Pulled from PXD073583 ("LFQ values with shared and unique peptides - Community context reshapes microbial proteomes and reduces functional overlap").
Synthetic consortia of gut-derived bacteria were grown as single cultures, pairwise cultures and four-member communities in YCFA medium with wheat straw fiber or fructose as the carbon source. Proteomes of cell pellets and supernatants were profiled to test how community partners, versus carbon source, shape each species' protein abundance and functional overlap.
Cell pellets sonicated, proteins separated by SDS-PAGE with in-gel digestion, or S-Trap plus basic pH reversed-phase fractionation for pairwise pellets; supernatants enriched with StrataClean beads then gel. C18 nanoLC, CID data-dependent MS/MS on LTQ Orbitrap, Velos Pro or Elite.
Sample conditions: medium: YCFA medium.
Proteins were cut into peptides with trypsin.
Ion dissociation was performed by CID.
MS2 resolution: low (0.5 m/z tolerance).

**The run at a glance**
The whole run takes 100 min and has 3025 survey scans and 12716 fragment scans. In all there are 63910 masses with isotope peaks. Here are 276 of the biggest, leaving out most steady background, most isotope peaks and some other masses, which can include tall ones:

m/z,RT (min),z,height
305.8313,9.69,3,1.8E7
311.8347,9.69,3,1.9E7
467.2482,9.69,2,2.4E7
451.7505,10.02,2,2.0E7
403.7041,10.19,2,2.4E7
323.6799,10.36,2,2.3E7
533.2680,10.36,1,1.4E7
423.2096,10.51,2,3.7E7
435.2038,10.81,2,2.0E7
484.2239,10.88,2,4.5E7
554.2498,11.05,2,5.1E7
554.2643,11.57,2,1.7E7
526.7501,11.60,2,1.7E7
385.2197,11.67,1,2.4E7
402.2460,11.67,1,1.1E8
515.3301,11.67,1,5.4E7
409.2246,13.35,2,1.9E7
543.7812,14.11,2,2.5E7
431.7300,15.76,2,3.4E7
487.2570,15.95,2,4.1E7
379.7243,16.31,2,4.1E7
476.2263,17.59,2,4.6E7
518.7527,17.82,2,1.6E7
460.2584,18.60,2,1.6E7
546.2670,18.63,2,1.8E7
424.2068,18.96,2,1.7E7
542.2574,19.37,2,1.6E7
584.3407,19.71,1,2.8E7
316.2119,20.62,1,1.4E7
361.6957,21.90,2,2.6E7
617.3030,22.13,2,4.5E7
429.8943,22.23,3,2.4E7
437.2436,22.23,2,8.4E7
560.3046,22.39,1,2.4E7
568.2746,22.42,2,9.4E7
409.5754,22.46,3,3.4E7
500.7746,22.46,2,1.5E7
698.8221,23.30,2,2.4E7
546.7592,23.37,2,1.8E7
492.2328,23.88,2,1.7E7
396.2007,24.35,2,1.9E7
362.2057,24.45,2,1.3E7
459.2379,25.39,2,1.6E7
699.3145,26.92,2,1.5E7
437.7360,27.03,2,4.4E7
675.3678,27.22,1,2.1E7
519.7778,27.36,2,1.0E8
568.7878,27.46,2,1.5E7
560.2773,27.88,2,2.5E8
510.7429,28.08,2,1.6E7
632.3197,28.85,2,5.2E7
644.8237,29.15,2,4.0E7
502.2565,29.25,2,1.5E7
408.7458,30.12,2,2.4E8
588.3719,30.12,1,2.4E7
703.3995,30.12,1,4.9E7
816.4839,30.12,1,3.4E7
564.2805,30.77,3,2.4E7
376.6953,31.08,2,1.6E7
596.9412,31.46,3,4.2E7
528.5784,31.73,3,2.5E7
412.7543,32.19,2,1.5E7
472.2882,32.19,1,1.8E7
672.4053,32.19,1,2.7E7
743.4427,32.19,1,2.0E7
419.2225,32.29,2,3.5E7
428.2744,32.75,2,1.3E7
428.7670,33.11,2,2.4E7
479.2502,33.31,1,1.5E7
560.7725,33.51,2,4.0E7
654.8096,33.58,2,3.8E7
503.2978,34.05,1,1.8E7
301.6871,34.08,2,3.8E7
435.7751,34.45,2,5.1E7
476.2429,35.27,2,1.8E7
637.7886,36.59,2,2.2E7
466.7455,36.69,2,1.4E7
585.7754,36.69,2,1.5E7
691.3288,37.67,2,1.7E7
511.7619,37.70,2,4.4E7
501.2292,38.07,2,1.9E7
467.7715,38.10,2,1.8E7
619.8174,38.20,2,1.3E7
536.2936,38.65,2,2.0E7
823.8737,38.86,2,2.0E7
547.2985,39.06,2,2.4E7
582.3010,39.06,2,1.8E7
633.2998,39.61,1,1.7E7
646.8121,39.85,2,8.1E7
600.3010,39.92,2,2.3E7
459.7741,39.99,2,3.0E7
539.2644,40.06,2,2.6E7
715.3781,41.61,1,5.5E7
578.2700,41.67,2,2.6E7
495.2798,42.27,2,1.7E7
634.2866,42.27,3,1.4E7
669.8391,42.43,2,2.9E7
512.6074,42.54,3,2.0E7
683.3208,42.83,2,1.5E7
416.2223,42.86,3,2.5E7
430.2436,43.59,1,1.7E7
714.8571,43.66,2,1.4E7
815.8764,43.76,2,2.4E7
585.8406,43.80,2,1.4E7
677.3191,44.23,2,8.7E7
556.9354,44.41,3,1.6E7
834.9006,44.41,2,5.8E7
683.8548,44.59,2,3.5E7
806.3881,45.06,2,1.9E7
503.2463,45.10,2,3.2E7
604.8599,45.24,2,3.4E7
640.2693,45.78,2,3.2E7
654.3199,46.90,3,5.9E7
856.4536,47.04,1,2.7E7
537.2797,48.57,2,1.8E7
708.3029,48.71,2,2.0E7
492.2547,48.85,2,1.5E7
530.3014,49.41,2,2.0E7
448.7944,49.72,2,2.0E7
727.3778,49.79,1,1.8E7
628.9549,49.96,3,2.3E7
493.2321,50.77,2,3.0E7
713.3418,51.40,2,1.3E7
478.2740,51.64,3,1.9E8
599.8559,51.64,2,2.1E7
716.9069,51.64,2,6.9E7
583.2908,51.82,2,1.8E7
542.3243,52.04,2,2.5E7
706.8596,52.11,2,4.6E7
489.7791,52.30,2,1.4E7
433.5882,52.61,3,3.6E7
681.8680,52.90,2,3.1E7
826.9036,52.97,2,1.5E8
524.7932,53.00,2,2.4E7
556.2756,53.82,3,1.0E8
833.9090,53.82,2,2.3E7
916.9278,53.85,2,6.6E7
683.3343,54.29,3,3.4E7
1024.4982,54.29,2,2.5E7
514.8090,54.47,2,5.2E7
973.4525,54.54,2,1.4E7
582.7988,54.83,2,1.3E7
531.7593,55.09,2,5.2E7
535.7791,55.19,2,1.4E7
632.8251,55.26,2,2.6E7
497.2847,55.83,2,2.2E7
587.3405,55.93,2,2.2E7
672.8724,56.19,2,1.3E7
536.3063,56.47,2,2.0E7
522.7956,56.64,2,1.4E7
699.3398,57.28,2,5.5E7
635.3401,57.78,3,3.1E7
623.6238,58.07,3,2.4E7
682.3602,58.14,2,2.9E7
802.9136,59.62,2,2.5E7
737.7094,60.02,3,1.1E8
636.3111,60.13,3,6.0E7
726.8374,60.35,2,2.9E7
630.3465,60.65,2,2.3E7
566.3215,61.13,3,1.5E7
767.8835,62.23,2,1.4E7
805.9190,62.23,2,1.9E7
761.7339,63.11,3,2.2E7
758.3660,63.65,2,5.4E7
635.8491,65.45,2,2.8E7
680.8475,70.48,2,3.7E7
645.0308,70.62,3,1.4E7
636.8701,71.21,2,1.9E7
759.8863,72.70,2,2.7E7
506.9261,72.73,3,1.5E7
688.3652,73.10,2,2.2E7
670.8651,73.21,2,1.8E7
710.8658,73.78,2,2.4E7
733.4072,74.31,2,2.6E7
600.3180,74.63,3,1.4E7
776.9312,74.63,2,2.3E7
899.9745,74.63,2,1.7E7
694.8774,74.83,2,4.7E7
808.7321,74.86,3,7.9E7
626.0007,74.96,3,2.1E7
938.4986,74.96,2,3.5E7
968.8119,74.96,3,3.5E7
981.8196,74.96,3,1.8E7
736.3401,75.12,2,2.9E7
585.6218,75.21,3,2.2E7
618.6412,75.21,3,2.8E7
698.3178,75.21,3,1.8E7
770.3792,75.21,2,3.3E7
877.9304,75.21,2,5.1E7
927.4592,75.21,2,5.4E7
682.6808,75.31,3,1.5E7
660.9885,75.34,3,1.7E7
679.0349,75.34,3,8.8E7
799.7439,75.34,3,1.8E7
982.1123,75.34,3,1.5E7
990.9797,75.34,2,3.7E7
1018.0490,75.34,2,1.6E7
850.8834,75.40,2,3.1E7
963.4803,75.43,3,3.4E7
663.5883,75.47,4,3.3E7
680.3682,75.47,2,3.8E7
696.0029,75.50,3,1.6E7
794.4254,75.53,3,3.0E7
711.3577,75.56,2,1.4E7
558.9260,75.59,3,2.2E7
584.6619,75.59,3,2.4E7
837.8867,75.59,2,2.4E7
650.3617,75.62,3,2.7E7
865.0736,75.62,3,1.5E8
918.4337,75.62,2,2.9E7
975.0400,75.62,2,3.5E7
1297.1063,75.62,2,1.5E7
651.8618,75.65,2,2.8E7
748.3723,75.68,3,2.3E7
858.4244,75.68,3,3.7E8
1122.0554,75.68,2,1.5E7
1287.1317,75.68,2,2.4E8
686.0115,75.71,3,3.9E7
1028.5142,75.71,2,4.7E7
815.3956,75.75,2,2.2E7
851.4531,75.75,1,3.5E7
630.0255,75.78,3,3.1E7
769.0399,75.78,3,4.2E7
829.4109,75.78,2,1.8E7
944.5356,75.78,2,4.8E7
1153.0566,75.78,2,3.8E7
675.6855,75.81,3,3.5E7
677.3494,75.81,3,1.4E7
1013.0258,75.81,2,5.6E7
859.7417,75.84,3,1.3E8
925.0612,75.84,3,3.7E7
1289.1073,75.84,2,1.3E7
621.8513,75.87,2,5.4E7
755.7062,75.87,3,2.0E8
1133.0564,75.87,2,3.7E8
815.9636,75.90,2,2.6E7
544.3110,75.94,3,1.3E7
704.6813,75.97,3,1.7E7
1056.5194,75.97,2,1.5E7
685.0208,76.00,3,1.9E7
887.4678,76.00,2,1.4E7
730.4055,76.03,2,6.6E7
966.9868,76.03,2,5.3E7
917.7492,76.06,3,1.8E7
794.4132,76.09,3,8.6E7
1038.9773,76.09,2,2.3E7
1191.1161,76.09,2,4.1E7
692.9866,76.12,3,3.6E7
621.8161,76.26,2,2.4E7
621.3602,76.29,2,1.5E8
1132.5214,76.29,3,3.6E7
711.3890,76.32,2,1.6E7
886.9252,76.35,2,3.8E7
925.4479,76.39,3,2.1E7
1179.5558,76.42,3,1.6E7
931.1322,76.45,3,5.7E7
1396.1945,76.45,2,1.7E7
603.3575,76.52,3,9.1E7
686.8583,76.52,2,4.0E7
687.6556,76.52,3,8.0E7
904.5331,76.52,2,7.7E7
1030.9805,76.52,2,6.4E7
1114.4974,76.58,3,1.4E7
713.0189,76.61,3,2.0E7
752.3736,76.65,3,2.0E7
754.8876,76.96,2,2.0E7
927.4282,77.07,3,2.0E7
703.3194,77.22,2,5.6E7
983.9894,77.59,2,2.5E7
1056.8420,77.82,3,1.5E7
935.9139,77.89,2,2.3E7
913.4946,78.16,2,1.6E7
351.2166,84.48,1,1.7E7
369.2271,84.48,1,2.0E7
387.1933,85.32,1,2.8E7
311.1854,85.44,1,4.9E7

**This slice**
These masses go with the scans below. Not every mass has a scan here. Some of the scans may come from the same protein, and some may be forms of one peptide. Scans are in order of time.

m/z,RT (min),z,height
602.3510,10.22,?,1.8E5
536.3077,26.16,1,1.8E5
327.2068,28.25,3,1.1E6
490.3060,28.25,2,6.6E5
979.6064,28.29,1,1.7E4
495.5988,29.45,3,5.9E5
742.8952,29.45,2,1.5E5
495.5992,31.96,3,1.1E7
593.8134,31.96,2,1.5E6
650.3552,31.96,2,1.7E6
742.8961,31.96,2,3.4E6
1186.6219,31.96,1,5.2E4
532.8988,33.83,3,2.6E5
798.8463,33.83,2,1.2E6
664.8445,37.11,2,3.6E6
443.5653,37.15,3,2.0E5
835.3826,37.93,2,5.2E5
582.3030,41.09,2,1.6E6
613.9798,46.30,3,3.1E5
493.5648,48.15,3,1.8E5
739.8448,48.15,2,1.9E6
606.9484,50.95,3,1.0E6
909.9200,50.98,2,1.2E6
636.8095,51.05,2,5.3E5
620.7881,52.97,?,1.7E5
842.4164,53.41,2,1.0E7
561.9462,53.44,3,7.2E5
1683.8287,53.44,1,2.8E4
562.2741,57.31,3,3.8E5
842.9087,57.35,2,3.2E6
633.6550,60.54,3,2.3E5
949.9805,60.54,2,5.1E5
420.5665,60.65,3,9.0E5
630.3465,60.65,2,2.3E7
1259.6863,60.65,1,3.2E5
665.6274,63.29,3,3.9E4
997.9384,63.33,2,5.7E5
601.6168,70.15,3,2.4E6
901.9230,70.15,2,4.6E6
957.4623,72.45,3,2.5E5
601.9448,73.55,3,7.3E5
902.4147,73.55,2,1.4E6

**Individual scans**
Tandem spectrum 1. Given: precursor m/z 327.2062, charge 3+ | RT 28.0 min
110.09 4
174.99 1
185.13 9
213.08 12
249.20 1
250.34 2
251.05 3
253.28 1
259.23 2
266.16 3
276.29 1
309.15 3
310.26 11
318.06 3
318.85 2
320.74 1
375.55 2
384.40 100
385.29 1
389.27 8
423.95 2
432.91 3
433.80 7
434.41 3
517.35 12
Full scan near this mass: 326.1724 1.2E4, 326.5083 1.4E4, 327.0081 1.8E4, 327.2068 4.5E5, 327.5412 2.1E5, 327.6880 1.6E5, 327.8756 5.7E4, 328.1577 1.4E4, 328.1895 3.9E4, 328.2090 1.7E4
Likeliest peptide: LVLHQLTR (confident)
Source protein: Glucose-6-phosphate isomerase (pgi, A0A1M5WR47, Butyrivibrio fibrisolvens)
Assigned peaks: 384.40 y6²⁺, 213.08 b2, 517.35 y4, 185.13 a2, 389.27 y3, 433.80 y7²⁺, 110.09 imm H

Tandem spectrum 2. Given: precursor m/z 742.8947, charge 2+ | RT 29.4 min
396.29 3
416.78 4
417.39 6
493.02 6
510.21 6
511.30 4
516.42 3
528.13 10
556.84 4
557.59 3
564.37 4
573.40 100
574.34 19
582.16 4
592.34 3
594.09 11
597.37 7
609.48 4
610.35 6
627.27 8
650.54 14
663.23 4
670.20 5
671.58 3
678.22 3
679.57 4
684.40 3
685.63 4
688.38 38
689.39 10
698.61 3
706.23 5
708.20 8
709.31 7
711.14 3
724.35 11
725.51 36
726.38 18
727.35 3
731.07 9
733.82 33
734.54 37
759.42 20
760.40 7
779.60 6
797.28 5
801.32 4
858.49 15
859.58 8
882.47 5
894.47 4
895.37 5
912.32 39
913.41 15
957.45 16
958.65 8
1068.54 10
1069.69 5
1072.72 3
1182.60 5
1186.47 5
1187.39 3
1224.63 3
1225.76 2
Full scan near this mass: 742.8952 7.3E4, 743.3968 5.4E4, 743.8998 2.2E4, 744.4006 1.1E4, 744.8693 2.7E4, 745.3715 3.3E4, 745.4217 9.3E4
Likeliest peptide: GQLGGDVVADGVNKR (confident)
Source protein: Glucose-6-phosphate isomerase (pgi, A0A1M5WR47, Butyrivibrio fibrisolvens)
Assigned peaks: 573.40 y5, 912.32 b10, 688.38 y6, 733.82 parent-H2O²⁺, 759.42 y7, 574.34 y5 iso1, 957.45 y9, 913.41 b10 iso1, 858.49 y8, 650.54 y13²⁺, 594.09 y12²⁺, 1068.54 b12, 689.39 y6 iso1, 528.13 b6, 627.27 b7, 859.58 y8 iso1, 760.40 y7 iso1, 417.39 y3, 510.21 b6-H2O, 610.35 b7-NH3, 1069.69 b12 iso1, 895.37 b10-NH3, 1182.60 b13, 894.47 b10-H2O, 396.29 b5-NH3, 1072.72 y10, 516.42 y4

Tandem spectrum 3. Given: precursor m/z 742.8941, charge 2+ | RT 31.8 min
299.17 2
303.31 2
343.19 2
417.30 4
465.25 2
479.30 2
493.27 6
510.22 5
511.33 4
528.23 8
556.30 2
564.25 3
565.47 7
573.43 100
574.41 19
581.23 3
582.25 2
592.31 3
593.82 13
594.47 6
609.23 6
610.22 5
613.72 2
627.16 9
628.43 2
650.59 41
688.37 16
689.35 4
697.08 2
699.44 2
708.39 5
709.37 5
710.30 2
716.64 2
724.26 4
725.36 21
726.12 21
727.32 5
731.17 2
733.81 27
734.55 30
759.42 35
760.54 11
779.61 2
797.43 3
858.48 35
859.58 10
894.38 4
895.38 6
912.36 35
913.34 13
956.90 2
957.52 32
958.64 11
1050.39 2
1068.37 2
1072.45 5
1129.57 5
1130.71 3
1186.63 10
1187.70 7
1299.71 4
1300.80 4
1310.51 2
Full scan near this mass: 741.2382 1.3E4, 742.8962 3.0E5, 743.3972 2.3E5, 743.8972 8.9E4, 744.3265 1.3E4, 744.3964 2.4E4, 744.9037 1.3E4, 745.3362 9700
The same precursor as scan 2, but 2 min later. Recurring here: that scan's y3, y5, y6, y7, y8, y9, y12²⁺ and y13²⁺.
Likeliest peptide: GQLGGDVVADGVNKR (confident)
Source protein: Glucose-6-phosphate isomerase (pgi, A0A1M5WR47, Butyrivibrio fibrisolvens)
Assigned peaks: 573.43 y5, 650.59 y13²⁺, 759.42 y7, 912.36 b10, 858.48 y8, 957.52 y9, 733.81 parent-H2O²⁺, 574.41 y5 iso1, 688.37 y6, 913.34 b10 iso1, 593.82 y12²⁺, 958.64 y9 iso1, 760.54 y7 iso1, 1186.63 y12, 859.58 y8 iso1, 627.16 b7, 528.23 b6, 565.47 y11²⁺, 1187.70 y12 iso1, 609.23 b7-H2O, 895.38 b10-NH3, 708.39 b8-H2O, 510.22 b6-H2O, 1129.57 y11, 417.30 y3, 1299.71 y13, 689.35 y6 iso1, 1300.80 y13 iso1, 894.38 b10-H2O, 797.43 b9, 1130.71 y11 iso1, 479.30 y9²⁺, 299.17 b3, 556.30 y5-NH3

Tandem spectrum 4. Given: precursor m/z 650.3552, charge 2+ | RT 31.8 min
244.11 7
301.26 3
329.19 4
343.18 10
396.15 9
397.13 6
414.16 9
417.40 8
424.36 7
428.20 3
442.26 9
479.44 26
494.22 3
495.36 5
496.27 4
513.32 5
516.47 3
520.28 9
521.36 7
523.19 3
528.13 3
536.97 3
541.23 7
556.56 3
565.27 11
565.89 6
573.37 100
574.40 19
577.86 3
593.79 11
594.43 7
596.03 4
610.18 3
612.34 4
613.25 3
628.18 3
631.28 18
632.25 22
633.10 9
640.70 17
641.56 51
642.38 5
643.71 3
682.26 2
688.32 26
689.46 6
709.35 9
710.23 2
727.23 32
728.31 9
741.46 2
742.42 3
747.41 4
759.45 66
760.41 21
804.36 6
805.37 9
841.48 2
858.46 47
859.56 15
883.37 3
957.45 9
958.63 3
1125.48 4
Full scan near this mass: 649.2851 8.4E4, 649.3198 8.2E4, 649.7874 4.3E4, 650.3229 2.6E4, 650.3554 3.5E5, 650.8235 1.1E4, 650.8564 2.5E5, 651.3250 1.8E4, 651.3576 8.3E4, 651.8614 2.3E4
Compared with scan 3, the neutral mass is about 185.08 Da lighter. The two peak together, so the shorter may have broken off the longer in the ion source. The peaks in common include that scan's y5, y6, y7, y8, y9, y9²⁺, y11²⁺ and y12²⁺. Moved by the same mass: that scan's b6 to 343.18 (b4 here), b7 to 442.26 (b5 here), b9 to 612.34 (b7 here), b10 to 727.23 (b8 here).
Likeliest peptide: LGGDVVADGVNKR (confident)
Source protein: Glucose-6-phosphate isomerase (pgi, A0A1M5WR47, Butyrivibrio fibrisolvens)
Assigned peaks: 573.37 y5, 759.45 y7, 641.56 parent-H2O²⁺, 858.46 y8, 727.23 b8, 479.44 y9²⁺, 688.32 y6, 760.41 y7 iso1, 574.40 y5 iso1, 859.56 y8 iso1, 593.79 y12²⁺, 565.27 y11²⁺, 343.18 b4, 442.26 b5, 728.31 b8 iso1, 414.16 a5, 957.45 y9, 709.35 b8-H2O, 417.40 y3, 541.23 b6, 424.36 b5-H2O, 689.46 y6 iso1, 513.32 a6, 612.34 b7, 1125.48 b12, 958.63 y9 iso1, 523.19 b6-H2O, 742.42 y7-NH3, 536.97 y10²⁺, 516.47 y4, 883.37 b10, 710.23 b8-H2O iso1, 841.48 y8-NH3, 741.46 y7-H2O

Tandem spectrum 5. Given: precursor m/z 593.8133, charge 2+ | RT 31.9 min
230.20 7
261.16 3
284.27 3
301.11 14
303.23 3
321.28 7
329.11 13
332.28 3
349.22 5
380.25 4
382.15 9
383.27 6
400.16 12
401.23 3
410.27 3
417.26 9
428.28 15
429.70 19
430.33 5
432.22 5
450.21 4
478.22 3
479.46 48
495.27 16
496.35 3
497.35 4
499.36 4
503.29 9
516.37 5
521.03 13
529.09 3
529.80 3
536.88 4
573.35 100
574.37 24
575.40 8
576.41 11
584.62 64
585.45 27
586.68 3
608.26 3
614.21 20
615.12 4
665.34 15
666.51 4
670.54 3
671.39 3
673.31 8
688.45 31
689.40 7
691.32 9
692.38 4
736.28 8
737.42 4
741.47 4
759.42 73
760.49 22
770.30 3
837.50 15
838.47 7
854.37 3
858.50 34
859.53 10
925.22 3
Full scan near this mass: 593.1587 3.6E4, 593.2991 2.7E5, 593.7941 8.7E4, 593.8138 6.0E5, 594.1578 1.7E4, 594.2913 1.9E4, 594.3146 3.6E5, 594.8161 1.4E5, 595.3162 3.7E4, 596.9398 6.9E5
Against scan 4, the neutral mass is about 113.08 Da lighter. The two peak together, so the shorter may have broken off the longer in the ion source. The peaks in common include that scan's y3, y4, y5, y6, y7, y8, y9²⁺ and y10²⁺. Moved by the same mass: that scan's b4 to 230.20 (b3 here), b5 to 329.11 (b4 here), b6 to 428.28 (b5 here), b8 to 614.21 (b7 here), b10 to 770.30 (b9 here).
Likeliest peptide: GGDVVADGVNKR (confident)
Source protein: Glucose-6-phosphate isomerase (pgi, A0A1M5WR47, Butyrivibrio fibrisolvens)
Assigned peaks: 573.35 y5, 759.42 y7, 584.62 parent-H2O²⁺, 479.46 y9²⁺, 858.50 y8, 688.45 y6, 574.37 y5 iso1, 760.49 y7 iso1, 614.21 b7, 429.70 y8²⁺, 428.28 b5, 301.11 a4, 329.11 b4, 400.16 a5 or y3-NH3, 859.53 y8 iso1, 417.26 y3, 689.40 y6 iso1, 230.20 b3, 516.37 y4, 615.12 b7 iso1, 380.25 y7²⁺, 536.88 y10²⁺, 741.47 y7-H2O, 770.30 b9, 410.27 b5-H2O, 303.23 y2

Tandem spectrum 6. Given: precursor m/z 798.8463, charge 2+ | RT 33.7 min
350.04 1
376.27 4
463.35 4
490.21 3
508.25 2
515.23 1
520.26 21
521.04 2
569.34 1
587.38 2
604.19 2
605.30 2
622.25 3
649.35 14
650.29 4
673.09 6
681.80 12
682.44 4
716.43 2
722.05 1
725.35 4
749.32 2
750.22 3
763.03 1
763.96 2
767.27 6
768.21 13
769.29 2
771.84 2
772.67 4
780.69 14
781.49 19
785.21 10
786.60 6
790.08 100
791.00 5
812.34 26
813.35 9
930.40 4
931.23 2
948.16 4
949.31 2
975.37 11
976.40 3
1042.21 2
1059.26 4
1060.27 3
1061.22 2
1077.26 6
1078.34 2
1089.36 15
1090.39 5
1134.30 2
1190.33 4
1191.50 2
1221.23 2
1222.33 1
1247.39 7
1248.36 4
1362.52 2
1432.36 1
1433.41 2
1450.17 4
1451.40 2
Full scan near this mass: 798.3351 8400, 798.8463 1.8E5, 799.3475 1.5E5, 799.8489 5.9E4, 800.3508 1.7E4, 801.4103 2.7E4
Likeliest peptide: FSDGTNYYEGSTQK (confident)
Source protein: Fibro-slime domain-containing protein/pilin isopeptide linkage domain-containing protein (SAMN02745229_03512, A0A1M6DG74, Butyrivibrio fibrisolvens)
Assigned peaks: 790.08 parent-H2O²⁺, 812.34 y7, 520.26 y5, 1089.36 y9, 649.35 y6, 768.21 b7-NH3, 681.80 y12²⁺, 975.37 y8, 785.21 b7, 813.35 y7 iso1, 1247.39 y11, 767.27 b7-H2O, 1077.26 b9, 1090.39 y9 iso1, 948.16 b8, 1190.33 y10, 463.35 y4, 376.27 y3, 1059.26 b9-H2O, 725.35 y13²⁺, 1248.36 y11 iso1, 930.40 b8-H2O, 650.29 y6 iso1, 622.25 b6, 976.40 y8 iso1, 490.21 b5-H2O, 508.25 b5, 605.30 b6-NH3, 1078.34 b9 iso1, 1362.52 y12, 1191.50 y10 iso1, 949.31 b8 iso1, 769.29 b7-NH3 iso1

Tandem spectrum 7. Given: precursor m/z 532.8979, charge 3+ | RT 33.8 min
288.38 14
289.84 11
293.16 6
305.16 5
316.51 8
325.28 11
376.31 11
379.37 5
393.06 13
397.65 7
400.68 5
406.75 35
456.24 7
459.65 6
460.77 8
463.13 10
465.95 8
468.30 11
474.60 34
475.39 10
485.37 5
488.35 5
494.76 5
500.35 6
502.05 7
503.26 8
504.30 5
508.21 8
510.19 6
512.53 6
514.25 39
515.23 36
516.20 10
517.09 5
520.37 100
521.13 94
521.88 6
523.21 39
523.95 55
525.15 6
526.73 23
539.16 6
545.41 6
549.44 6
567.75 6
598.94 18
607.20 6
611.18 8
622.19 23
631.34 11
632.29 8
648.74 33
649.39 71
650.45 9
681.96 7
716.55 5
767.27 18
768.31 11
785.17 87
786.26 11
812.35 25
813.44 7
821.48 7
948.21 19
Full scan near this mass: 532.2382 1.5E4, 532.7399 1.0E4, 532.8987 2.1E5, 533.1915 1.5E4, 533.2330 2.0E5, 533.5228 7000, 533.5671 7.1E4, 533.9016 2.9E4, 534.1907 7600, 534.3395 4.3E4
The same neutral mass as scan 6, in a different charge state and at about the same time. Shared peaks include that scan's b7, b8, y3, y4, y5, y6, y7 and y12²⁺.
Likeliest peptide: FSDGTNYYEGSTQK (confident)
Source protein: Fibro-slime domain-containing protein/pilin isopeptide linkage domain-containing protein (SAMN02745229_03512, A0A1M6DG74, Butyrivibrio fibrisolvens)
Assigned peaks: 520.37 y5, 785.17 b7, 649.39 y6, 406.75 y7²⁺, 474.60 b8²⁺, 812.35 y7, 622.19 b6, 948.21 b8, 767.27 b7-H2O, 393.06 b7²⁺, 325.28 y6²⁺, 376.31 y3, 786.26 b7 iso1, 631.34 y6-H2O, 768.31 b7-H2O iso1, 463.13 y4, 650.45 y6 iso1, 508.21 b5, 611.18 b11²⁺, 503.26 y5-NH3, 681.96 y12²⁺, 813.44 y7 iso1, 567.75 b10²⁺, 539.16 b9²⁺, 545.41 y9²⁺, 488.35 y8²⁺

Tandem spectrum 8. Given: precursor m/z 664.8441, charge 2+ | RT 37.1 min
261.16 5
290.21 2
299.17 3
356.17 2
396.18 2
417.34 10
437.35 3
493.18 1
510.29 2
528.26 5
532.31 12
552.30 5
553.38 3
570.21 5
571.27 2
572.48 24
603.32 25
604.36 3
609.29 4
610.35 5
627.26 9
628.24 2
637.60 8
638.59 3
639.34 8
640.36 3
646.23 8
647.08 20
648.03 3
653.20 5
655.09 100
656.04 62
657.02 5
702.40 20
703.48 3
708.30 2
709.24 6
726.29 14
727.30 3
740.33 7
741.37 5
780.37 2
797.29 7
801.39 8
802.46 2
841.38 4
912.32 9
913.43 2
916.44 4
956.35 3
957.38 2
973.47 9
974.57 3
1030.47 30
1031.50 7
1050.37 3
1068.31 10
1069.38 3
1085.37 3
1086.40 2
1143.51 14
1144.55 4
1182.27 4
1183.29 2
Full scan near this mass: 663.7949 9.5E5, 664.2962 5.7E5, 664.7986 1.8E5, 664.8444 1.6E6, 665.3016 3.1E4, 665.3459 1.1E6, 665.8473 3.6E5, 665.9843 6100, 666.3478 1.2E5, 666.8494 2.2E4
Compared with scan 3, the neutral mass is about 156.10 Da lighter. The peaks in common include that scan's b3, b6, b7, b9 and b10. Moved by the same mass: that scan's y3 to 261.16 (y2 here), y5 to 417.34 (y4 here), y6 to 532.31 (y5 here), y7 to 603.32 (y6 here), y8 to 702.40 (y7 here).
Likeliest peptide: GQLGGDVVADGVNK (confident)
Source protein: Glucose-6-phosphate isomerase (pgi, A0A1M5WR47, Butyrivibrio fibrisolvens)
Assigned peaks: 1030.47 y11, 603.32 y6, 572.48 y12²⁺, 702.40 y7, 1143.51 y12, 726.29 b8, 532.31 y5, 1068.31 b12, 417.34 y4, 627.26 b7, 912.32 b10, 973.47 y10, 801.39 y8, 1031.50 y11 iso1, 797.29 b9, 709.24 b8-NH3, 610.35 b7-NH3, 261.16 y2, 528.26 b6, 1144.55 y12 iso1, 609.29 b7-H2O, 916.44 y9, 703.48 y7 iso1, 604.36 y6 iso1, 1050.37 b12-H2O, 299.17 b3, 727.30 b8 iso1, 956.35 y10-NH3, 1069.38 b12 iso1, 974.57 y10 iso1, 510.29 b6-H2O, 708.30 b8-H2O, 780.37 b9-NH3, 913.43 b10 iso1, 802.46 y8 iso1, 356.17 b4, 396.18 b5-NH3, 957.38 y10-NH3 iso1, 628.24 b7 iso1

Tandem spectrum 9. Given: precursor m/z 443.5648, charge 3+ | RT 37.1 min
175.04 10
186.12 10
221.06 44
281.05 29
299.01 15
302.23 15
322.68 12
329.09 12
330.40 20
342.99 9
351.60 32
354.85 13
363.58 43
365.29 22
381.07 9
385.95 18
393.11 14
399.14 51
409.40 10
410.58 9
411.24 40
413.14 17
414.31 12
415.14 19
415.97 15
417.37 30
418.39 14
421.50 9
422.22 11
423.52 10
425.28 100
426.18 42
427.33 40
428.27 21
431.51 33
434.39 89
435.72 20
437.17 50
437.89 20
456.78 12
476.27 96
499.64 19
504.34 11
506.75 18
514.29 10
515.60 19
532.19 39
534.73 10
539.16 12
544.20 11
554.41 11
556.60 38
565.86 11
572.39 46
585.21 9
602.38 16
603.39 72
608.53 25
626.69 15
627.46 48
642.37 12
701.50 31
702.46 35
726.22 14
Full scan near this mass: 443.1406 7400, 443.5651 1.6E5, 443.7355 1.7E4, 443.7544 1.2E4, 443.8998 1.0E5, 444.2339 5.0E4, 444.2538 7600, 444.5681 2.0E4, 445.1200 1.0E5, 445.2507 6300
Same neutral mass as scan 8, in a different charge state and at about the same time. The peaks in common include scan 8's b7, y4, y5, y6, y7 and y12²⁺.
Likeliest peptide: GQLGGDVVADGVNK (confident)
Source protein: Glucose-6-phosphate isomerase (pgi, A0A1M5WR47, Butyrivibrio fibrisolvens)
Assigned peaks: 603.39 y6, 627.46 b7, 572.39 y12²⁺, 363.58 b8²⁺, 532.19 y5, 702.46 y7, 351.60 y7²⁺, 417.37 y4, 437.89 parent-H2O³⁺, 413.14 b5, 456.78 b10²⁺, 186.12 b2

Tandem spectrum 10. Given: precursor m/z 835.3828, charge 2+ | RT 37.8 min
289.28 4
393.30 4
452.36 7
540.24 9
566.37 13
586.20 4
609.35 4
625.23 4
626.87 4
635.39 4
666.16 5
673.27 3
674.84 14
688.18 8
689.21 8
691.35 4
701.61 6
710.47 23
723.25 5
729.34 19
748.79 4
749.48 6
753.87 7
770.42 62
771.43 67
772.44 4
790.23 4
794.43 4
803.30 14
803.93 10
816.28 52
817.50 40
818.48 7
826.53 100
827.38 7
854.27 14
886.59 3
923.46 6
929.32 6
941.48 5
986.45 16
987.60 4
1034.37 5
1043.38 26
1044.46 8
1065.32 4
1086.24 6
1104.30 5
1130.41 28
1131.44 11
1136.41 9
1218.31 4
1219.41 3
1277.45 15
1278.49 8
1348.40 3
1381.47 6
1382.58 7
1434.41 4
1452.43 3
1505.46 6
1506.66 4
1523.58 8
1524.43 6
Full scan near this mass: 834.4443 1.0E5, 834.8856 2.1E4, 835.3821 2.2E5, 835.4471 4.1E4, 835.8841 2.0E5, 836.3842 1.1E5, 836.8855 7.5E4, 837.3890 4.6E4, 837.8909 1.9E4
Likeliest peptide: YSAAM(+15.99)SGGLSYNYAAK (confident)
Source protein: Glucose-6-phosphate isomerase (pgi, A0A1M5WR47, Butyrivibrio fibrisolvens)
Assigned peaks: 826.53 parent-H2O²⁺, 816.28 y7, 1130.41 y11, 1043.38 y10, 710.47 y14²⁺, 729.34 y6, 986.45 y9, 1277.45 y12, 854.27 b9, 674.84 y13²⁺, 566.37 y5, 1131.44 y11 iso1, 540.24 b5, 1044.46 y10 iso1, 1523.58 b15, 1278.49 y12 iso1, 452.36 y4, 753.87 y15²⁺, 1382.58 b13 iso1, 929.32 y8, 1381.47 b13, 923.46 b10-H2O, 1086.24 b11-H2O, 1524.43 b15 iso1, 1505.46 b15-H2O, 941.48 b10, 1104.30 b11, 723.25 b8-H2O, 666.16 b7-H2O, 609.35 b6-H2O, 289.28 y3, 987.60 y9 iso1, 1434.41 b14-H2O, 1218.31 b12, 1452.43 b14, 1348.40 y13, 1219.41 b12 iso1

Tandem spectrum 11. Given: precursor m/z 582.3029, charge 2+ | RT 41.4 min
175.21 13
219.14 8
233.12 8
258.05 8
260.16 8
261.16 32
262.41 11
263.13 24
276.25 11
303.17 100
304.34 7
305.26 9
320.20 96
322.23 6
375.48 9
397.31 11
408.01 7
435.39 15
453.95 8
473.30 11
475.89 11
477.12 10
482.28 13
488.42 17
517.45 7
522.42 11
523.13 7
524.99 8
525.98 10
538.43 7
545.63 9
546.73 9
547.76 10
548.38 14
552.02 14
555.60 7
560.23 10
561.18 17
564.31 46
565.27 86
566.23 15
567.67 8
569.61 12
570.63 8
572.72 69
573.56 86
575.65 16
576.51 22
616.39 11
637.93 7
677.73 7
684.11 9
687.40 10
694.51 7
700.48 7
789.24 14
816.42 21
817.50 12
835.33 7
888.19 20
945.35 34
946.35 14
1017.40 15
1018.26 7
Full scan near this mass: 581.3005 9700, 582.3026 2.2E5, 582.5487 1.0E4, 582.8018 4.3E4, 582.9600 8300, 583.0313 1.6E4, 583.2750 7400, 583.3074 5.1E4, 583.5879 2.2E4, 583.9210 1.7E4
Likeliest peptide: FAEEAQLVEK (confident)
Source protein: Glucose-6-phosphate isomerase (pgi, A0A1M5WR47, Butyrivibrio fibrisolvens)
Assigned peaks: 320.20 a3, 573.56 parent-H2O²⁺, 945.35 y8, 816.42 y7, 888.19 b8, 488.42 y4, 1017.40 b9, 789.24 b7, 946.35 y8 iso1, 817.50 y7 iso1, 616.39 y5, 473.30 y8²⁺, 276.25 y2, 687.40 y6, 219.14 b2, 258.05 y2-H2O, 1018.26 b9 iso1

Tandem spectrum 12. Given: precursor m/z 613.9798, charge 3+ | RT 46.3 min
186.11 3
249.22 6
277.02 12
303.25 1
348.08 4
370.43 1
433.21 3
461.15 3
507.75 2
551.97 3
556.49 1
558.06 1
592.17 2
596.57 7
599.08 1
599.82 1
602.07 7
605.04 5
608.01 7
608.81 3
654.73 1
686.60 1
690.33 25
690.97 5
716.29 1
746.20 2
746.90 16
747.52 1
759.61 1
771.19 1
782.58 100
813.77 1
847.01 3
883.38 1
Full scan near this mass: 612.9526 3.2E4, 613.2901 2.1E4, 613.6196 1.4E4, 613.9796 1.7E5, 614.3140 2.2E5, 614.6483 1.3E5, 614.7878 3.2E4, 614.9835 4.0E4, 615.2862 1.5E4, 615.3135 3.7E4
Likeliest peptide: FEALYNGEVINTGEKR (fairly confident)
Source protein: Glucose-6-phosphate isomerase (pgi, A0A1M5WR47, Butyrivibrio fibrisolvens)
Assigned peaks: 782.58 y14²⁺, 690.33 y12²⁺, 746.90 y13²⁺, 277.02 b2, 608.01 parent-H2O³⁺, 249.22 a2, 348.08 b3, 551.97 y10²⁺, 847.01 y15²⁺, 433.21 a4, 461.15 b4

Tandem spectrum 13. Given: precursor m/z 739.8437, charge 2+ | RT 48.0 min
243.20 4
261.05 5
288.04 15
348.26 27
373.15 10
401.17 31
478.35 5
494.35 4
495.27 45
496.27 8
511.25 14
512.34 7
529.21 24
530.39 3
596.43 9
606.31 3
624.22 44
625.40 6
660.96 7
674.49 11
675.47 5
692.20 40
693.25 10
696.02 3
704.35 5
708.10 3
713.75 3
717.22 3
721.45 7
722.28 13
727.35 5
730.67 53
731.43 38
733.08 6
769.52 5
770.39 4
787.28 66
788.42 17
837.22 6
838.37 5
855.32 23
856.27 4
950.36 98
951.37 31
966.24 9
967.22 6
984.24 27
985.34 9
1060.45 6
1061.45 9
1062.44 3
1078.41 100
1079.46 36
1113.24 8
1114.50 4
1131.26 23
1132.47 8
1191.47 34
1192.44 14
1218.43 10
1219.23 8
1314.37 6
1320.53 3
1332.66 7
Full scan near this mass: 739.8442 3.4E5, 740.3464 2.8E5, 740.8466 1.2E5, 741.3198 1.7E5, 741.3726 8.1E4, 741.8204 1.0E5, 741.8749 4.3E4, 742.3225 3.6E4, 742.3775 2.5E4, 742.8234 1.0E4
Likeliest peptide: TGEIQYYEFSNK (confident)
Source protein: Fibro-slime domain-containing protein/pilin isopeptide linkage domain-containing protein (SAMN02745229_03512, A0A1M6DG74, Butyrivibrio fibrisolvens)
Assigned peaks: 1078.41 y8, 950.36 y7, 787.28 y6, 730.67 parent-H2O²⁺, 495.27 y4, 624.22 y5, 692.20 b6, 1079.46 y8 iso1, 1191.47 y9, 951.37 y7 iso1, 401.17 b4, 348.26 y3, 984.24 b8, 529.21 b5, 855.32 b7, 788.42 y6 iso1, 288.04 b3, 511.25 b5-H2O, 1192.44 y9 iso1, 373.15 a4, 693.25 b6 iso1, 1218.43 b10, 985.34 b8 iso1, 596.43 y9²⁺, 1061.45 y8-NH3, 496.27 y4 iso1, 660.96 y10²⁺, 837.22 b7-H2O, 1060.45 y8-H2O, 625.40 y5 iso1, 261.05 y2, 856.27 b7 iso1, 243.20 y2-H2O, 1114.50 b9-NH3, 606.31 y5-H2O, 1320.53 y10, 1062.44 y8-NH3 iso1, 530.39 b5 iso1

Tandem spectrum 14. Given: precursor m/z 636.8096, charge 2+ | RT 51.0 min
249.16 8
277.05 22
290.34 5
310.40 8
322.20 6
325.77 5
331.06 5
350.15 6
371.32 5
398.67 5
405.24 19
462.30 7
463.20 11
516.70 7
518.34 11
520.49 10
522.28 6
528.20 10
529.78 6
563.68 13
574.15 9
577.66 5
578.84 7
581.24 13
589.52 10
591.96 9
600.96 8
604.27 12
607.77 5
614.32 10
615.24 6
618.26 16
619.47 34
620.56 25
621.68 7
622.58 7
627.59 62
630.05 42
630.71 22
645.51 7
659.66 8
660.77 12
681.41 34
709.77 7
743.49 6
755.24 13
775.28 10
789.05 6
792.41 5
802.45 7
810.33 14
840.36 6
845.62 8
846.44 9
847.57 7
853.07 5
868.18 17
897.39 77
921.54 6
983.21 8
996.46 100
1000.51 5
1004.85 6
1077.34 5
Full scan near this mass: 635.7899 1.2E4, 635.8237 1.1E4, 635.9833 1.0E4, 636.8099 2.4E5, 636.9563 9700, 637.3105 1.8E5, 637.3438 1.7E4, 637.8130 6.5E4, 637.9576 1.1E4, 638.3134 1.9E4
Likeliest peptide: IYVSEYIDDR (confident)
Source protein: Fibro-slime domain-containing protein/pilin isopeptide linkage domain-containing protein (SAMN02745229_03512, A0A1M6DG74, Butyrivibrio fibrisolvens)
Assigned peaks: 996.46 y8, 897.39 y7, 627.59 parent-H2O²⁺, 681.41 y5, 277.05 b2, 405.24 y3, 868.18 b7, 810.33 y6, 755.24 b6, 518.34 y4, 463.20 b4, 574.15 b5-H2O, 249.16 a2, 792.41 y6-H2O

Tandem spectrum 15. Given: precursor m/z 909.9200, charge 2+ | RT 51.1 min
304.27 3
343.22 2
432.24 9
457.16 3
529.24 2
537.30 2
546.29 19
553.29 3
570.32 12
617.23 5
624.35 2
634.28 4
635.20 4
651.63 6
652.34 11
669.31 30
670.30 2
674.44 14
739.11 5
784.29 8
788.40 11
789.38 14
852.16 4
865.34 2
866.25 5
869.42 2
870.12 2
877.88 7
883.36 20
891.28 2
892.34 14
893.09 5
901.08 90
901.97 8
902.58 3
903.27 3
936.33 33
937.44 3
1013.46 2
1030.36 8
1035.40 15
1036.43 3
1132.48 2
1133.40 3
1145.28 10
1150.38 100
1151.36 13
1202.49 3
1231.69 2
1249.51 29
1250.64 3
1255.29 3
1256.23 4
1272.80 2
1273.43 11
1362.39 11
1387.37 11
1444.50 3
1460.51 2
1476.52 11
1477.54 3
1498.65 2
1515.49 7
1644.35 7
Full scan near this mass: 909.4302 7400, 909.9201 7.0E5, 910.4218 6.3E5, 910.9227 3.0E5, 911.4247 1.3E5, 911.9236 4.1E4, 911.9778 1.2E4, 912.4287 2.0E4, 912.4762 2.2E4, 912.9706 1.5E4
Likeliest peptide: DQVNLVDVM(+15.99)DGANGAER (confident)
Source protein: Glucose-6-phosphate isomerase (pgi, A0A1M5WR47, Butyrivibrio fibrisolvens)
Assigned peaks: 1150.38 y11, 901.08 parent-H2O²⁺, 936.33 y9, 669.31 b6, 1249.51 y12, 883.36 b8, 546.29 y5, 1035.40 y10, 674.44 y7, 789.38 y8, 1151.36 y11 iso1, 570.32 b5, 1273.43 b12, 1387.37 b13, 1476.52 y14, 1362.39 y13, 652.34 b6-NH3, 788.40 y15²⁺, 1145.28 b10, 432.24 y4, 1030.36 b9, 784.29 b7, 1515.49 b15, 866.25 b8-NH3, 617.23 y6, 739.11 y14²⁺, 457.16 b4, 1133.40 y11-NH3, 1250.64 y12 iso1, 937.44 y9 iso1, 304.27 y2, 1477.54 y14 iso1, 1202.49 b11, 553.29 b5-NH3, 1444.50 b14, 1036.43 y10 iso1, 670.30 b6 iso1, 865.34 b8-H2O, 343.22 b3, 1132.48 y11-H2O, 1498.65 b15-NH3, 529.24 y5-NH3, 1013.46 b9-NH3

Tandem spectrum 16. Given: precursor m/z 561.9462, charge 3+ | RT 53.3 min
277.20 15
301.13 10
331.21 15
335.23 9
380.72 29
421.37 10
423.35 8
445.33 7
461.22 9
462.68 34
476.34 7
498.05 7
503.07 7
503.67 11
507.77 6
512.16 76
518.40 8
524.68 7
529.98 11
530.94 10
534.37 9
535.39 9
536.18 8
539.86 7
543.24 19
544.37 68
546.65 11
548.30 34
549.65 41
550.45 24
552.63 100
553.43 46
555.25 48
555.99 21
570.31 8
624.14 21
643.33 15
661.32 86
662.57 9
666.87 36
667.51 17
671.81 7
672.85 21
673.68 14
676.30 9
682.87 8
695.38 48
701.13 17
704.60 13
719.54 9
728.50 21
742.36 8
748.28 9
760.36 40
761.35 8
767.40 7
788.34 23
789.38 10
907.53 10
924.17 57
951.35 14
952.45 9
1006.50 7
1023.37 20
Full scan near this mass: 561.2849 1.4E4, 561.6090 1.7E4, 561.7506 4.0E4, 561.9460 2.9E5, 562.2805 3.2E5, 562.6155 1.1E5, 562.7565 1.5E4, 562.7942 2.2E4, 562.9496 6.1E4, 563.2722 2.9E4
Likeliest peptide: FEALYNGEVINTGEK (confident)
Source protein: Glucose-6-phosphate isomerase (pgi, A0A1M5WR47, Butyrivibrio fibrisolvens)
Assigned peaks: 661.32 y6, 512.16 b9²⁺, 924.17 b8, 760.36 y7, 548.30 y5, 462.68 b8²⁺, 380.72 y7²⁺, 555.99 parent-H2O³⁺, 624.14 b5, 1023.37 b9, 643.33 y6-H2O, 277.20 b2, 331.21 y6²⁺, 704.60 y13²⁺ or b13²⁺, 676.30 b12²⁺, 461.22 b4, 761.35 y7 iso1, 503.07 b9-H2O²⁺, 445.33 y8²⁺

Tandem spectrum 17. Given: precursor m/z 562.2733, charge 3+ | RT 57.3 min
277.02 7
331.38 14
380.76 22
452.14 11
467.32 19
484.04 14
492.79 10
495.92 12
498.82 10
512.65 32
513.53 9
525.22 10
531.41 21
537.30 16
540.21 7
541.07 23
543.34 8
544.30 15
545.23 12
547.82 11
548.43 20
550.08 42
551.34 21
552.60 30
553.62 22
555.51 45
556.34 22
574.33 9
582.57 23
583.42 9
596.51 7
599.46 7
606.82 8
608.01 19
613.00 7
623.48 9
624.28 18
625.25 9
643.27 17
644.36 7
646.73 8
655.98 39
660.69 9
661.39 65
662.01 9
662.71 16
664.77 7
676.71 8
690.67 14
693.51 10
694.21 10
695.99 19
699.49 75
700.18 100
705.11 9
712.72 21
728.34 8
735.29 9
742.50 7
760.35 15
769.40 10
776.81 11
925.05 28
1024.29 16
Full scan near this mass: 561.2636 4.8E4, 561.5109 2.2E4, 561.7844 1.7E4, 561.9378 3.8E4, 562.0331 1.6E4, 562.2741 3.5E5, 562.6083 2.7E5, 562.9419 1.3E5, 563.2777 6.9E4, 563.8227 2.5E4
Compared with scan 16, this peptide measures about 0.98 Da heavier. Shared peaks include that scan's b5, b9²⁺, b12²⁺, y5, y6, y6²⁺, y7 and y7²⁺.
Likeliest peptide: FEALYN(+0.98)GEVINTGEK (fairly confident)
Source protein: Glucose-6-phosphate isomerase (pgi, A0A1M5WR47, Butyrivibrio fibrisolvens)
Assigned peaks: 661.39 y6, 512.65 b9²⁺, 380.76 y7²⁺, 531.41 y10²⁺, 548.43 y5, 624.28 b5, 643.27 y6-H2O, 1024.29 b9, 760.35 y7, 331.38 y6²⁺, 769.40 y14²⁺, 625.25 b5 iso1, 705.11 y13²⁺ or b13²⁺, 676.71 b12²⁺, 613.00 y11²⁺, 742.50 y7-H2O, 277.02 b2

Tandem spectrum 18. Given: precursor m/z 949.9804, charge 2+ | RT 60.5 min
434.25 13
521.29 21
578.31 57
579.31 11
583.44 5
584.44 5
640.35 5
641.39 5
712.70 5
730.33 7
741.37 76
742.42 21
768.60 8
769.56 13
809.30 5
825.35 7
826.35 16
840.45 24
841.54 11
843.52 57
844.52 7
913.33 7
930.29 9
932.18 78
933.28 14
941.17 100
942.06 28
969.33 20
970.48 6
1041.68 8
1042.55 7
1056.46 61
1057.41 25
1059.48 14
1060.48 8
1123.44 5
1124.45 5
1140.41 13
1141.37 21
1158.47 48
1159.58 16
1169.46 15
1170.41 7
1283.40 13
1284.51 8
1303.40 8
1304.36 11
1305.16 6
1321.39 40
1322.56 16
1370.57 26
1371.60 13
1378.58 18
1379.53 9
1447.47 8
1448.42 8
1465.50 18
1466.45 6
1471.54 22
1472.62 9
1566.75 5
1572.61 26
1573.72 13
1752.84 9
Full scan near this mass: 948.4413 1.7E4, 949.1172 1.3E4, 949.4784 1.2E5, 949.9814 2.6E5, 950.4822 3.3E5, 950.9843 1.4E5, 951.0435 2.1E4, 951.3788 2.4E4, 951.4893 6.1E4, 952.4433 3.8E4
Likeliest peptide: VNITTSNLSEVYGSTWK (confident)
Source protein: Fibro-slime domain-containing protein/pilin isopeptide linkage domain-containing protein (SAMN02745229_03512, A0A1M6DG74, Butyrivibrio fibrisolvens)
Assigned peaks: 941.17 parent-H2O²⁺, 741.37 y6, 1056.46 y9, 843.52 b8 or y15²⁺, 578.31 y5, 1158.47 b11, 1321.39 b12, 1370.57 y12, 1572.61 y14, 1057.41 y9 iso1, 840.45 y7, 1471.54 y13, 742.42 y6 iso1, 521.29 y4, 1141.37 b11-NH3, 969.33 y8, 1378.58 b13, 1465.50 b14, 1322.56 b12 iso1, 1159.58 b11 iso1, 826.35 b8-NH3, 1169.46 y10, 1059.48 b10, 1371.60 y12 iso1, 1573.72 y14 iso1, 1283.40 y11, 1140.41 b11-H2O, 434.25 y3, 579.31 y5 iso1, 841.54 y7 iso1, 930.29 b9, 1379.53 b13 iso1, 1472.62 y13 iso1, 1752.84 b16, 1447.47 b14-H2O, 1448.42 b14-H2O iso1, 1060.48 b10 iso1, 1284.51 y11 iso1, 913.33 b9-NH3, 825.35 b8-H2O, 730.33 b7, 1170.41 y10 iso1, 1466.45 b14 iso1, 970.48 y8 iso1, 1566.75 b15

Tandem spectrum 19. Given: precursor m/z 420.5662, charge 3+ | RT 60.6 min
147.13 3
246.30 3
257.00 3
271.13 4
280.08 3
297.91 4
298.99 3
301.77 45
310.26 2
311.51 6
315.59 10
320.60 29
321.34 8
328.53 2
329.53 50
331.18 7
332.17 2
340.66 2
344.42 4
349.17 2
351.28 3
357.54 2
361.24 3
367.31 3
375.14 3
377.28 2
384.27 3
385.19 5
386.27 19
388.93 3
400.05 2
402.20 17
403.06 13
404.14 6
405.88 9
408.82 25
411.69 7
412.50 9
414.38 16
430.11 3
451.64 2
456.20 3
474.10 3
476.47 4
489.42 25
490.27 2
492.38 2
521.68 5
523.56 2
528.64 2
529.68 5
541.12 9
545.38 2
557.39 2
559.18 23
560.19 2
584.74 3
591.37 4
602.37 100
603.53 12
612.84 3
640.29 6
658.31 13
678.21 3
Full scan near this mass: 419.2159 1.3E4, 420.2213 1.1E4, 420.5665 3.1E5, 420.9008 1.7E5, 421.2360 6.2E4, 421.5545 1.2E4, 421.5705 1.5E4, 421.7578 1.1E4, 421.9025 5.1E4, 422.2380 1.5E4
Likeliest peptide: QVDDTVLSALAK (confident)
Source protein: Glucose-6-phosphate isomerase (pgi, A0A1M5WR47, Butyrivibrio fibrisolvens)
Assigned peaks: 602.37 y6, 329.53 b6²⁺, 301.77 y6²⁺, 320.60 b6-H2O²⁺, 489.42 y5, 559.18 b5, 386.27 b7²⁺, 402.20 y4, 658.31 b6, 603.53 y6 iso1, 541.12 b5-H2O, 331.18 y3, 384.27 y4-H2O, 147.13 y1, 490.27 y5 iso1, 560.19 b5 iso1

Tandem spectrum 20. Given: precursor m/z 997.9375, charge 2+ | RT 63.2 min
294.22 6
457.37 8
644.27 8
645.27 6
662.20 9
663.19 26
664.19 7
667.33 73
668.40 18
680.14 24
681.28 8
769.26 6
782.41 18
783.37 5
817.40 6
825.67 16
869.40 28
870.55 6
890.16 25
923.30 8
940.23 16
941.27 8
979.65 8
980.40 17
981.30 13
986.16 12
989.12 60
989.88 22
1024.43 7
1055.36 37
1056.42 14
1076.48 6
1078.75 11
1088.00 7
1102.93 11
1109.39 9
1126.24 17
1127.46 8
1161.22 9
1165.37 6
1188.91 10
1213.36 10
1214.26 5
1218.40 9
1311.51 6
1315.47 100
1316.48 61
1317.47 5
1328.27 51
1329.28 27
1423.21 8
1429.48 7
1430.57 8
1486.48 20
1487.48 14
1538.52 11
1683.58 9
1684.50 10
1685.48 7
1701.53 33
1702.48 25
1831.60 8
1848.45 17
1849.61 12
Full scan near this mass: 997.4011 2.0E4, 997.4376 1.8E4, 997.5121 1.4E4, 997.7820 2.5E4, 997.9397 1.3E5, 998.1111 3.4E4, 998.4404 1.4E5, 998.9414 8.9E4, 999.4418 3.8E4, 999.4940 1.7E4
Likeliest peptide: TDEYGNPYGESDPLYFK (confident)
Source protein: Fibro-slime domain-containing protein/pilin isopeptide linkage domain-containing protein (SAMN02745229_03512, A0A1M6DG74, Butyrivibrio fibrisolvens)
Assigned peaks: 1315.47 y11, 667.33 y5, 1316.48 y11 iso1, 989.12 parent-H2O²⁺, 1328.27 b12, 1055.36 y9, 1701.53 b15, 869.40 y7, 1329.28 b12 iso1, 663.19 b6-NH3, 890.16 y15²⁺, 1702.48 b15 iso1, 680.14 b6, 1486.48 y13, 782.41 y6, 668.40 y5 iso1, 1848.45 b16, 980.40 y8-H2O or b9-NH3, 1126.24 b10, 940.23 b8, 825.67 y14²⁺, 1056.42 y9 iso1, 1487.48 y13 iso1, 1849.61 b16 iso1, 1538.52 b14, 1213.36 b11, 662.20 b6-H2O, 1109.39 b10-NH3, 1218.40 y10, 1683.58 b15-H2O, 923.30 b8-NH3, 457.37 y3, 681.28 b6 iso1, 1831.60 b16-NH3, 941.27 b8 iso1, 664.19 b6-NH3 iso1, 1429.48 y12, 294.22 y2, 870.55 y7 iso1, 1311.51 b12-NH3, 1214.26 b11 iso1, 783.37 y6 iso1

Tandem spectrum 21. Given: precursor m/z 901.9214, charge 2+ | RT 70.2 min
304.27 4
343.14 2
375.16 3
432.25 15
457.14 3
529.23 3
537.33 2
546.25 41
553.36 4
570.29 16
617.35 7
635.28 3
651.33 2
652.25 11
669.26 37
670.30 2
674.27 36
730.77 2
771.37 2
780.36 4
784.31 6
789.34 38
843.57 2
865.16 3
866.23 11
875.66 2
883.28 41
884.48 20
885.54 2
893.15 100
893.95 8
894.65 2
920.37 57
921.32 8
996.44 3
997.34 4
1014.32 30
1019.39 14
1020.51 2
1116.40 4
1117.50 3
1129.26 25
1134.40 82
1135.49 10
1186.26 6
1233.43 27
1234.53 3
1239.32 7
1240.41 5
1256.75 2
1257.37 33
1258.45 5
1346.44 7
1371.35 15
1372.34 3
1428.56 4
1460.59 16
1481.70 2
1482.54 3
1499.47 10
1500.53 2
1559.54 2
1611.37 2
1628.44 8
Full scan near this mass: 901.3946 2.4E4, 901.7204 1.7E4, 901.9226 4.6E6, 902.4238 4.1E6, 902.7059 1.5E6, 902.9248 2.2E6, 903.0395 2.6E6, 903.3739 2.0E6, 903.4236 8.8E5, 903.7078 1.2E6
Compared with scan 15, the neutral mass is about 16.00 Da lighter. Recurring here: scan 15's b6, b7, b8, y2, y4, y5, y7 and y8. Moved by the same mass: scan 15's b9 to 1014.32, b10 to 1129.26, b11 to 1186.26, b12 to 1257.37, b13 to 1371.35.
Likeliest peptide: DQVNLVDVMDGANGAER (confident)
Source protein: Glucose-6-phosphate isomerase (pgi, A0A1M5WR47, Butyrivibrio fibrisolvens)
Assigned peaks: 893.15 parent-H2O²⁺, 1134.40 y11, 920.37 y9, 546.25 y5, 883.28 b8, 789.34 y8, 669.26 b6, 674.27 y7, 1257.37 b12, 1014.32 b9, 1233.43 y12, 1129.26 b10, 884.48 b8 iso1, 570.29 b5, 1460.59 y14, 1371.35 b13, 432.25 y4, 1019.39 y10, 866.23 b8-NH3, 652.25 b6-NH3, 1135.49 y11 iso1, 1499.47 b15, 921.32 y9 iso1, 1346.44 y13, 1239.32 b12-H2O, 784.31 b7, 1186.26 b11, 1258.45 b12 iso1, 1428.56 b14, 997.34 b9-NH3, 553.36 b5-NH3, 304.27 y2, 780.36 y15²⁺, 1116.40 y11-H2O, 996.44 b9-H2O, 865.16 b8-H2O, 529.23 y5-NH3, 1482.54 b15-NH3, 1234.53 y12 iso1, 1372.34 b13 iso1, 375.16 y3, 457.14 b4, 1500.53 b15 iso1, 1481.70 b15-H2O, 670.30 b6 iso1, 343.14 b3, 651.33 b6-H2O, 1020.51 y10 iso1

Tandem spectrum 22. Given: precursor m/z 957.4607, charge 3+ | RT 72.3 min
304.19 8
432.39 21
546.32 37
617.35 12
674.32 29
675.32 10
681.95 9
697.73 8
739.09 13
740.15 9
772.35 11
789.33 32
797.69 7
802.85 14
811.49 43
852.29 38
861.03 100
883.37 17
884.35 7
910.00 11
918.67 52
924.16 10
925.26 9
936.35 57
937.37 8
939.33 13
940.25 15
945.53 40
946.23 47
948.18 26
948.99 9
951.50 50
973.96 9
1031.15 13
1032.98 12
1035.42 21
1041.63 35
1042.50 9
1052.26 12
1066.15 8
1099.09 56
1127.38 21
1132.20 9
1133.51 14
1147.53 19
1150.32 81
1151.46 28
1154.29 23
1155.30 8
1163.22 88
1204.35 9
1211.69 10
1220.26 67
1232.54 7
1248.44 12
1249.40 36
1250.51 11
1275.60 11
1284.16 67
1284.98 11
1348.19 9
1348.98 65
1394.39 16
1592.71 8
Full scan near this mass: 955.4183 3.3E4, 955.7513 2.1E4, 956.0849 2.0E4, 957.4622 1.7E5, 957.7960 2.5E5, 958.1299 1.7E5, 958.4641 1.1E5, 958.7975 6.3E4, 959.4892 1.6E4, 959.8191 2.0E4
Against scan 15, this peptide measures about 1051.53 Da heavier. Shared peaks include that scan's y6, y7, y8, y9, y10, y11, y12 and y14²⁺.
Likeliest peptide: SFNDLYALKDQVNLVDVM(+15.99)DGANGAER (confident)
Source protein: Glucose-6-phosphate isomerase (pgi, A0A1M5WR47, Butyrivibrio fibrisolvens)
Assigned peaks: 861.03 b15²⁺, 1163.22 b21²⁺, 1150.32 y11, 1284.16 b24²⁺, 1220.26 b22²⁺, 1348.98 b25²⁺, 936.35 y9, 1099.09 b19²⁺, 918.67 b16²⁺, 951.50 parent-H2O³⁺, 811.49 b14²⁺ or b7, 852.29 y16²⁺, 546.32 y5, 1249.40 y12, 1041.63 b18²⁺, 789.33 y8, 674.32 y7, 1151.46 y11 iso1, 1154.29 b21-H2O²⁺, 1035.42 y10, 432.39 y4, 1127.38 b20²⁺, 1147.53 y21²⁺, 1133.51 y11-NH3, 739.09 y14²⁺, 1248.44 b23²⁺, 617.35 y6, 1250.51 y12 iso1, 772.35 y8-NH3, 675.32 y7 iso1, 681.95 y13²⁺, 973.96 y18²⁺, 1204.35 y22²⁺, 937.37 y9 iso1, 304.19 y2, 697.73 b12²⁺, 1066.15 y20²⁺, 797.69 y22-NH3³⁺, 1232.54 y12-NH3

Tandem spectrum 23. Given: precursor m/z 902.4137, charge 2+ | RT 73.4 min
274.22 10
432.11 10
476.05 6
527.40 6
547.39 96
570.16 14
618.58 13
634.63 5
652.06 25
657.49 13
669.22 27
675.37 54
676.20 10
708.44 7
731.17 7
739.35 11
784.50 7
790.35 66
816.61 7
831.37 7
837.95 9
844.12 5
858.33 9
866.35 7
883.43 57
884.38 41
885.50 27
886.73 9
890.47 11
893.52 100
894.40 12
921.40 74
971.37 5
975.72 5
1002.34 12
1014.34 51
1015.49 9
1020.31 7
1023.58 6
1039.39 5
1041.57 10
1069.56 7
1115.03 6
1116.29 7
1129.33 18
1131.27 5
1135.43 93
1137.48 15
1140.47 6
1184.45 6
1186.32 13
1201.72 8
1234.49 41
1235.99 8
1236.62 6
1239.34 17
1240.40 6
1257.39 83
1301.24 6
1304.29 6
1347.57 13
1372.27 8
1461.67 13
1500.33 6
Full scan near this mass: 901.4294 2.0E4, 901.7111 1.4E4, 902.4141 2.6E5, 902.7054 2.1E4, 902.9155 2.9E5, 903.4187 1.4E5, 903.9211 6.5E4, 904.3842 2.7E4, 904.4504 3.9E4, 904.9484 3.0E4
Compared with scan 21, the neutral mass is about 0.98 Da heavier. Recurring here: that scan's b6, b7, b8, b9, b10, b11, b12 and y4.
Likeliest peptide: DQVNLVDVMDGAN(+0.98)GAER (fairly confident)
Source protein: Glucose-6-phosphate isomerase (pgi, A0A1M5WR47, Butyrivibrio fibrisolvens)
Assigned peaks: 893.52 parent-H2O²⁺, 547.39 y5, 1135.43 y11, 1257.39 b12, 921.40 y9, 790.35 y8, 883.43 b8, 675.37 y7, 1014.34 b9, 1234.49 y12, 884.38 b8 iso1, 669.22 b6, 1129.33 b10, 1239.34 b12-H2O, 570.16 b5, 1461.67 y14, 1186.32 b11, 1347.57 y13, 1002.34 y10-H2O, 432.11 y4, 676.20 y7 iso1, 1015.49 b9 iso1, 1020.31 y10, 784.50 b7, 866.35 b8-NH3

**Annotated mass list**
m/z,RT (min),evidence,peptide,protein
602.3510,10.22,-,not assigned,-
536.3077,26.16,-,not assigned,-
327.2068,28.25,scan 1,LVLHQLTR,pgi
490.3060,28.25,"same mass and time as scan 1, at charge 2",LVLHQLTR,pgi
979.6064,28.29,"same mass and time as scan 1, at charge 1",LVLHQLTR,pgi
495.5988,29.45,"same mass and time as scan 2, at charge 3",GQLGGDVVADGVNKR,pgi
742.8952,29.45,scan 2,GQLGGDVVADGVNKR,pgi
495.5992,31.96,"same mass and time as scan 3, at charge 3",GQLGGDVVADGVNKR,pgi
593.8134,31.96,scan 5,GGDVVADGVNKR,pgi
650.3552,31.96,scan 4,LGGDVVADGVNKR,pgi
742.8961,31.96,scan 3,GQLGGDVVADGVNKR,pgi
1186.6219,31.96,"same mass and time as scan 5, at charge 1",GGDVVADGVNKR,pgi
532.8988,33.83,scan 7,FSDGTNYYEGSTQK,Fibro-slime domain-containing protein/pilin isopeptide linkage domain-containing protein (A0A1M6DG74)
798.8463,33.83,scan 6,FSDGTNYYEGSTQK,Fibro-slime domain-containing protein/pilin isopeptide linkage domain-containing protein (A0A1M6DG74)
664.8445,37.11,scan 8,GQLGGDVVADGVNK,pgi
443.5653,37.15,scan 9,GQLGGDVVADGVNK,pgi
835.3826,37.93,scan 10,YSAAM(+15.99)SGGLSYNYAAK,pgi
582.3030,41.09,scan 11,FAEEAQLVEK,pgi
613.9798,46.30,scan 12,FEALYNGEVINTGEKR,pgi
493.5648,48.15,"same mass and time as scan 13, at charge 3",TGEIQYYEFSNK,Fibro-slime domain-containing protein/pilin isopeptide linkage domain-containing protein (A0A1M6DG74)
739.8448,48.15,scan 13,TGEIQYYEFSNK,Fibro-slime domain-containing protein/pilin isopeptide linkage domain-containing protein (A0A1M6DG74)
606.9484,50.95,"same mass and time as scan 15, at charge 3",DQVNLVDVM(+15.99)DGANGAER,pgi
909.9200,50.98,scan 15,DQVNLVDVM(+15.99)DGANGAER,pgi
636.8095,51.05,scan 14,IYVSEYIDDR,Fibro-slime domain-containing protein/pilin isopeptide linkage domain-containing protein (A0A1M6DG74)
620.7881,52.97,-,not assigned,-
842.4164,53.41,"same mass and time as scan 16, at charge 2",FEALYNGEVINTGEK,pgi
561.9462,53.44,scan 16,FEALYNGEVINTGEK,pgi
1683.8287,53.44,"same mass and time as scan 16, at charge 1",FEALYNGEVINTGEK,pgi
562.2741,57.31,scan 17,FEALYN(+0.98)GEVINTGEK,pgi
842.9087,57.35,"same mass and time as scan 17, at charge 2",FEALYN(+0.98)GEVINTGEK,pgi
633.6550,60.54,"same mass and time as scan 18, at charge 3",VNITTSNLSEVYGSTWK,Fibro-slime domain-containing protein/pilin isopeptide linkage domain-containing protein (A0A1M6DG74)
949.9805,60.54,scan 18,VNITTSNLSEVYGSTWK,Fibro-slime domain-containing protein/pilin isopeptide linkage domain-containing protein (A0A1M6DG74)
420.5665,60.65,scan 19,QVDDTVLSALAK,pgi
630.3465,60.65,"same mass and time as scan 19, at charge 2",QVDDTVLSALAK,pgi
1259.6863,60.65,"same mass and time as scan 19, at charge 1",QVDDTVLSALAK,pgi
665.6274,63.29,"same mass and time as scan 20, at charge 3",TDEYGNPYGESDPLYFK,Fibro-slime domain-containing protein/pilin isopeptide linkage domain-containing protein (A0A1M6DG74)
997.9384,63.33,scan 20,TDEYGNPYGESDPLYFK,Fibro-slime domain-containing protein/pilin isopeptide linkage domain-containing protein (A0A1M6DG74)
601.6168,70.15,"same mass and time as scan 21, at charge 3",DQVNLVDVMDGANGAER,pgi
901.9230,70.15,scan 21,DQVNLVDVMDGANGAER,pgi
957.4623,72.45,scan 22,SFNDLYALKDQVNLVDVM(+15.99)DGANGAER,pgi
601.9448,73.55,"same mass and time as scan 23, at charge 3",DQVNLVDVMDGAN(+0.98)GAER,pgi
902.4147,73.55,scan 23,DQVNLVDVMDGAN(+0.98)GAER,pgi

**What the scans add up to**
- Scans 1, 2, 3, 4, 5, 8, 9, 10, 11, 12, 15, 16, 17, 19, 21, 22 and 23: 12 peptides of Glucose-6-phosphate isomerase (pgi, A0A1M5WR47, Butyrivibrio fibrisolvens). These scans cover residues 12-37 and 41-117 of its 527 residues.
- Scans 6, 7, 13, 14, 18 and 20: 5 peptides of Fibro-slime domain-containing protein/pilin isopeptide linkage domain-containing protein (SAMN02745229_03512, A0A1M6DG74, Butyrivibrio fibrisolvens). These scans cover residues 512-528, 580-589, 627-640, 805-816 and 822-838 of its 1098 residues.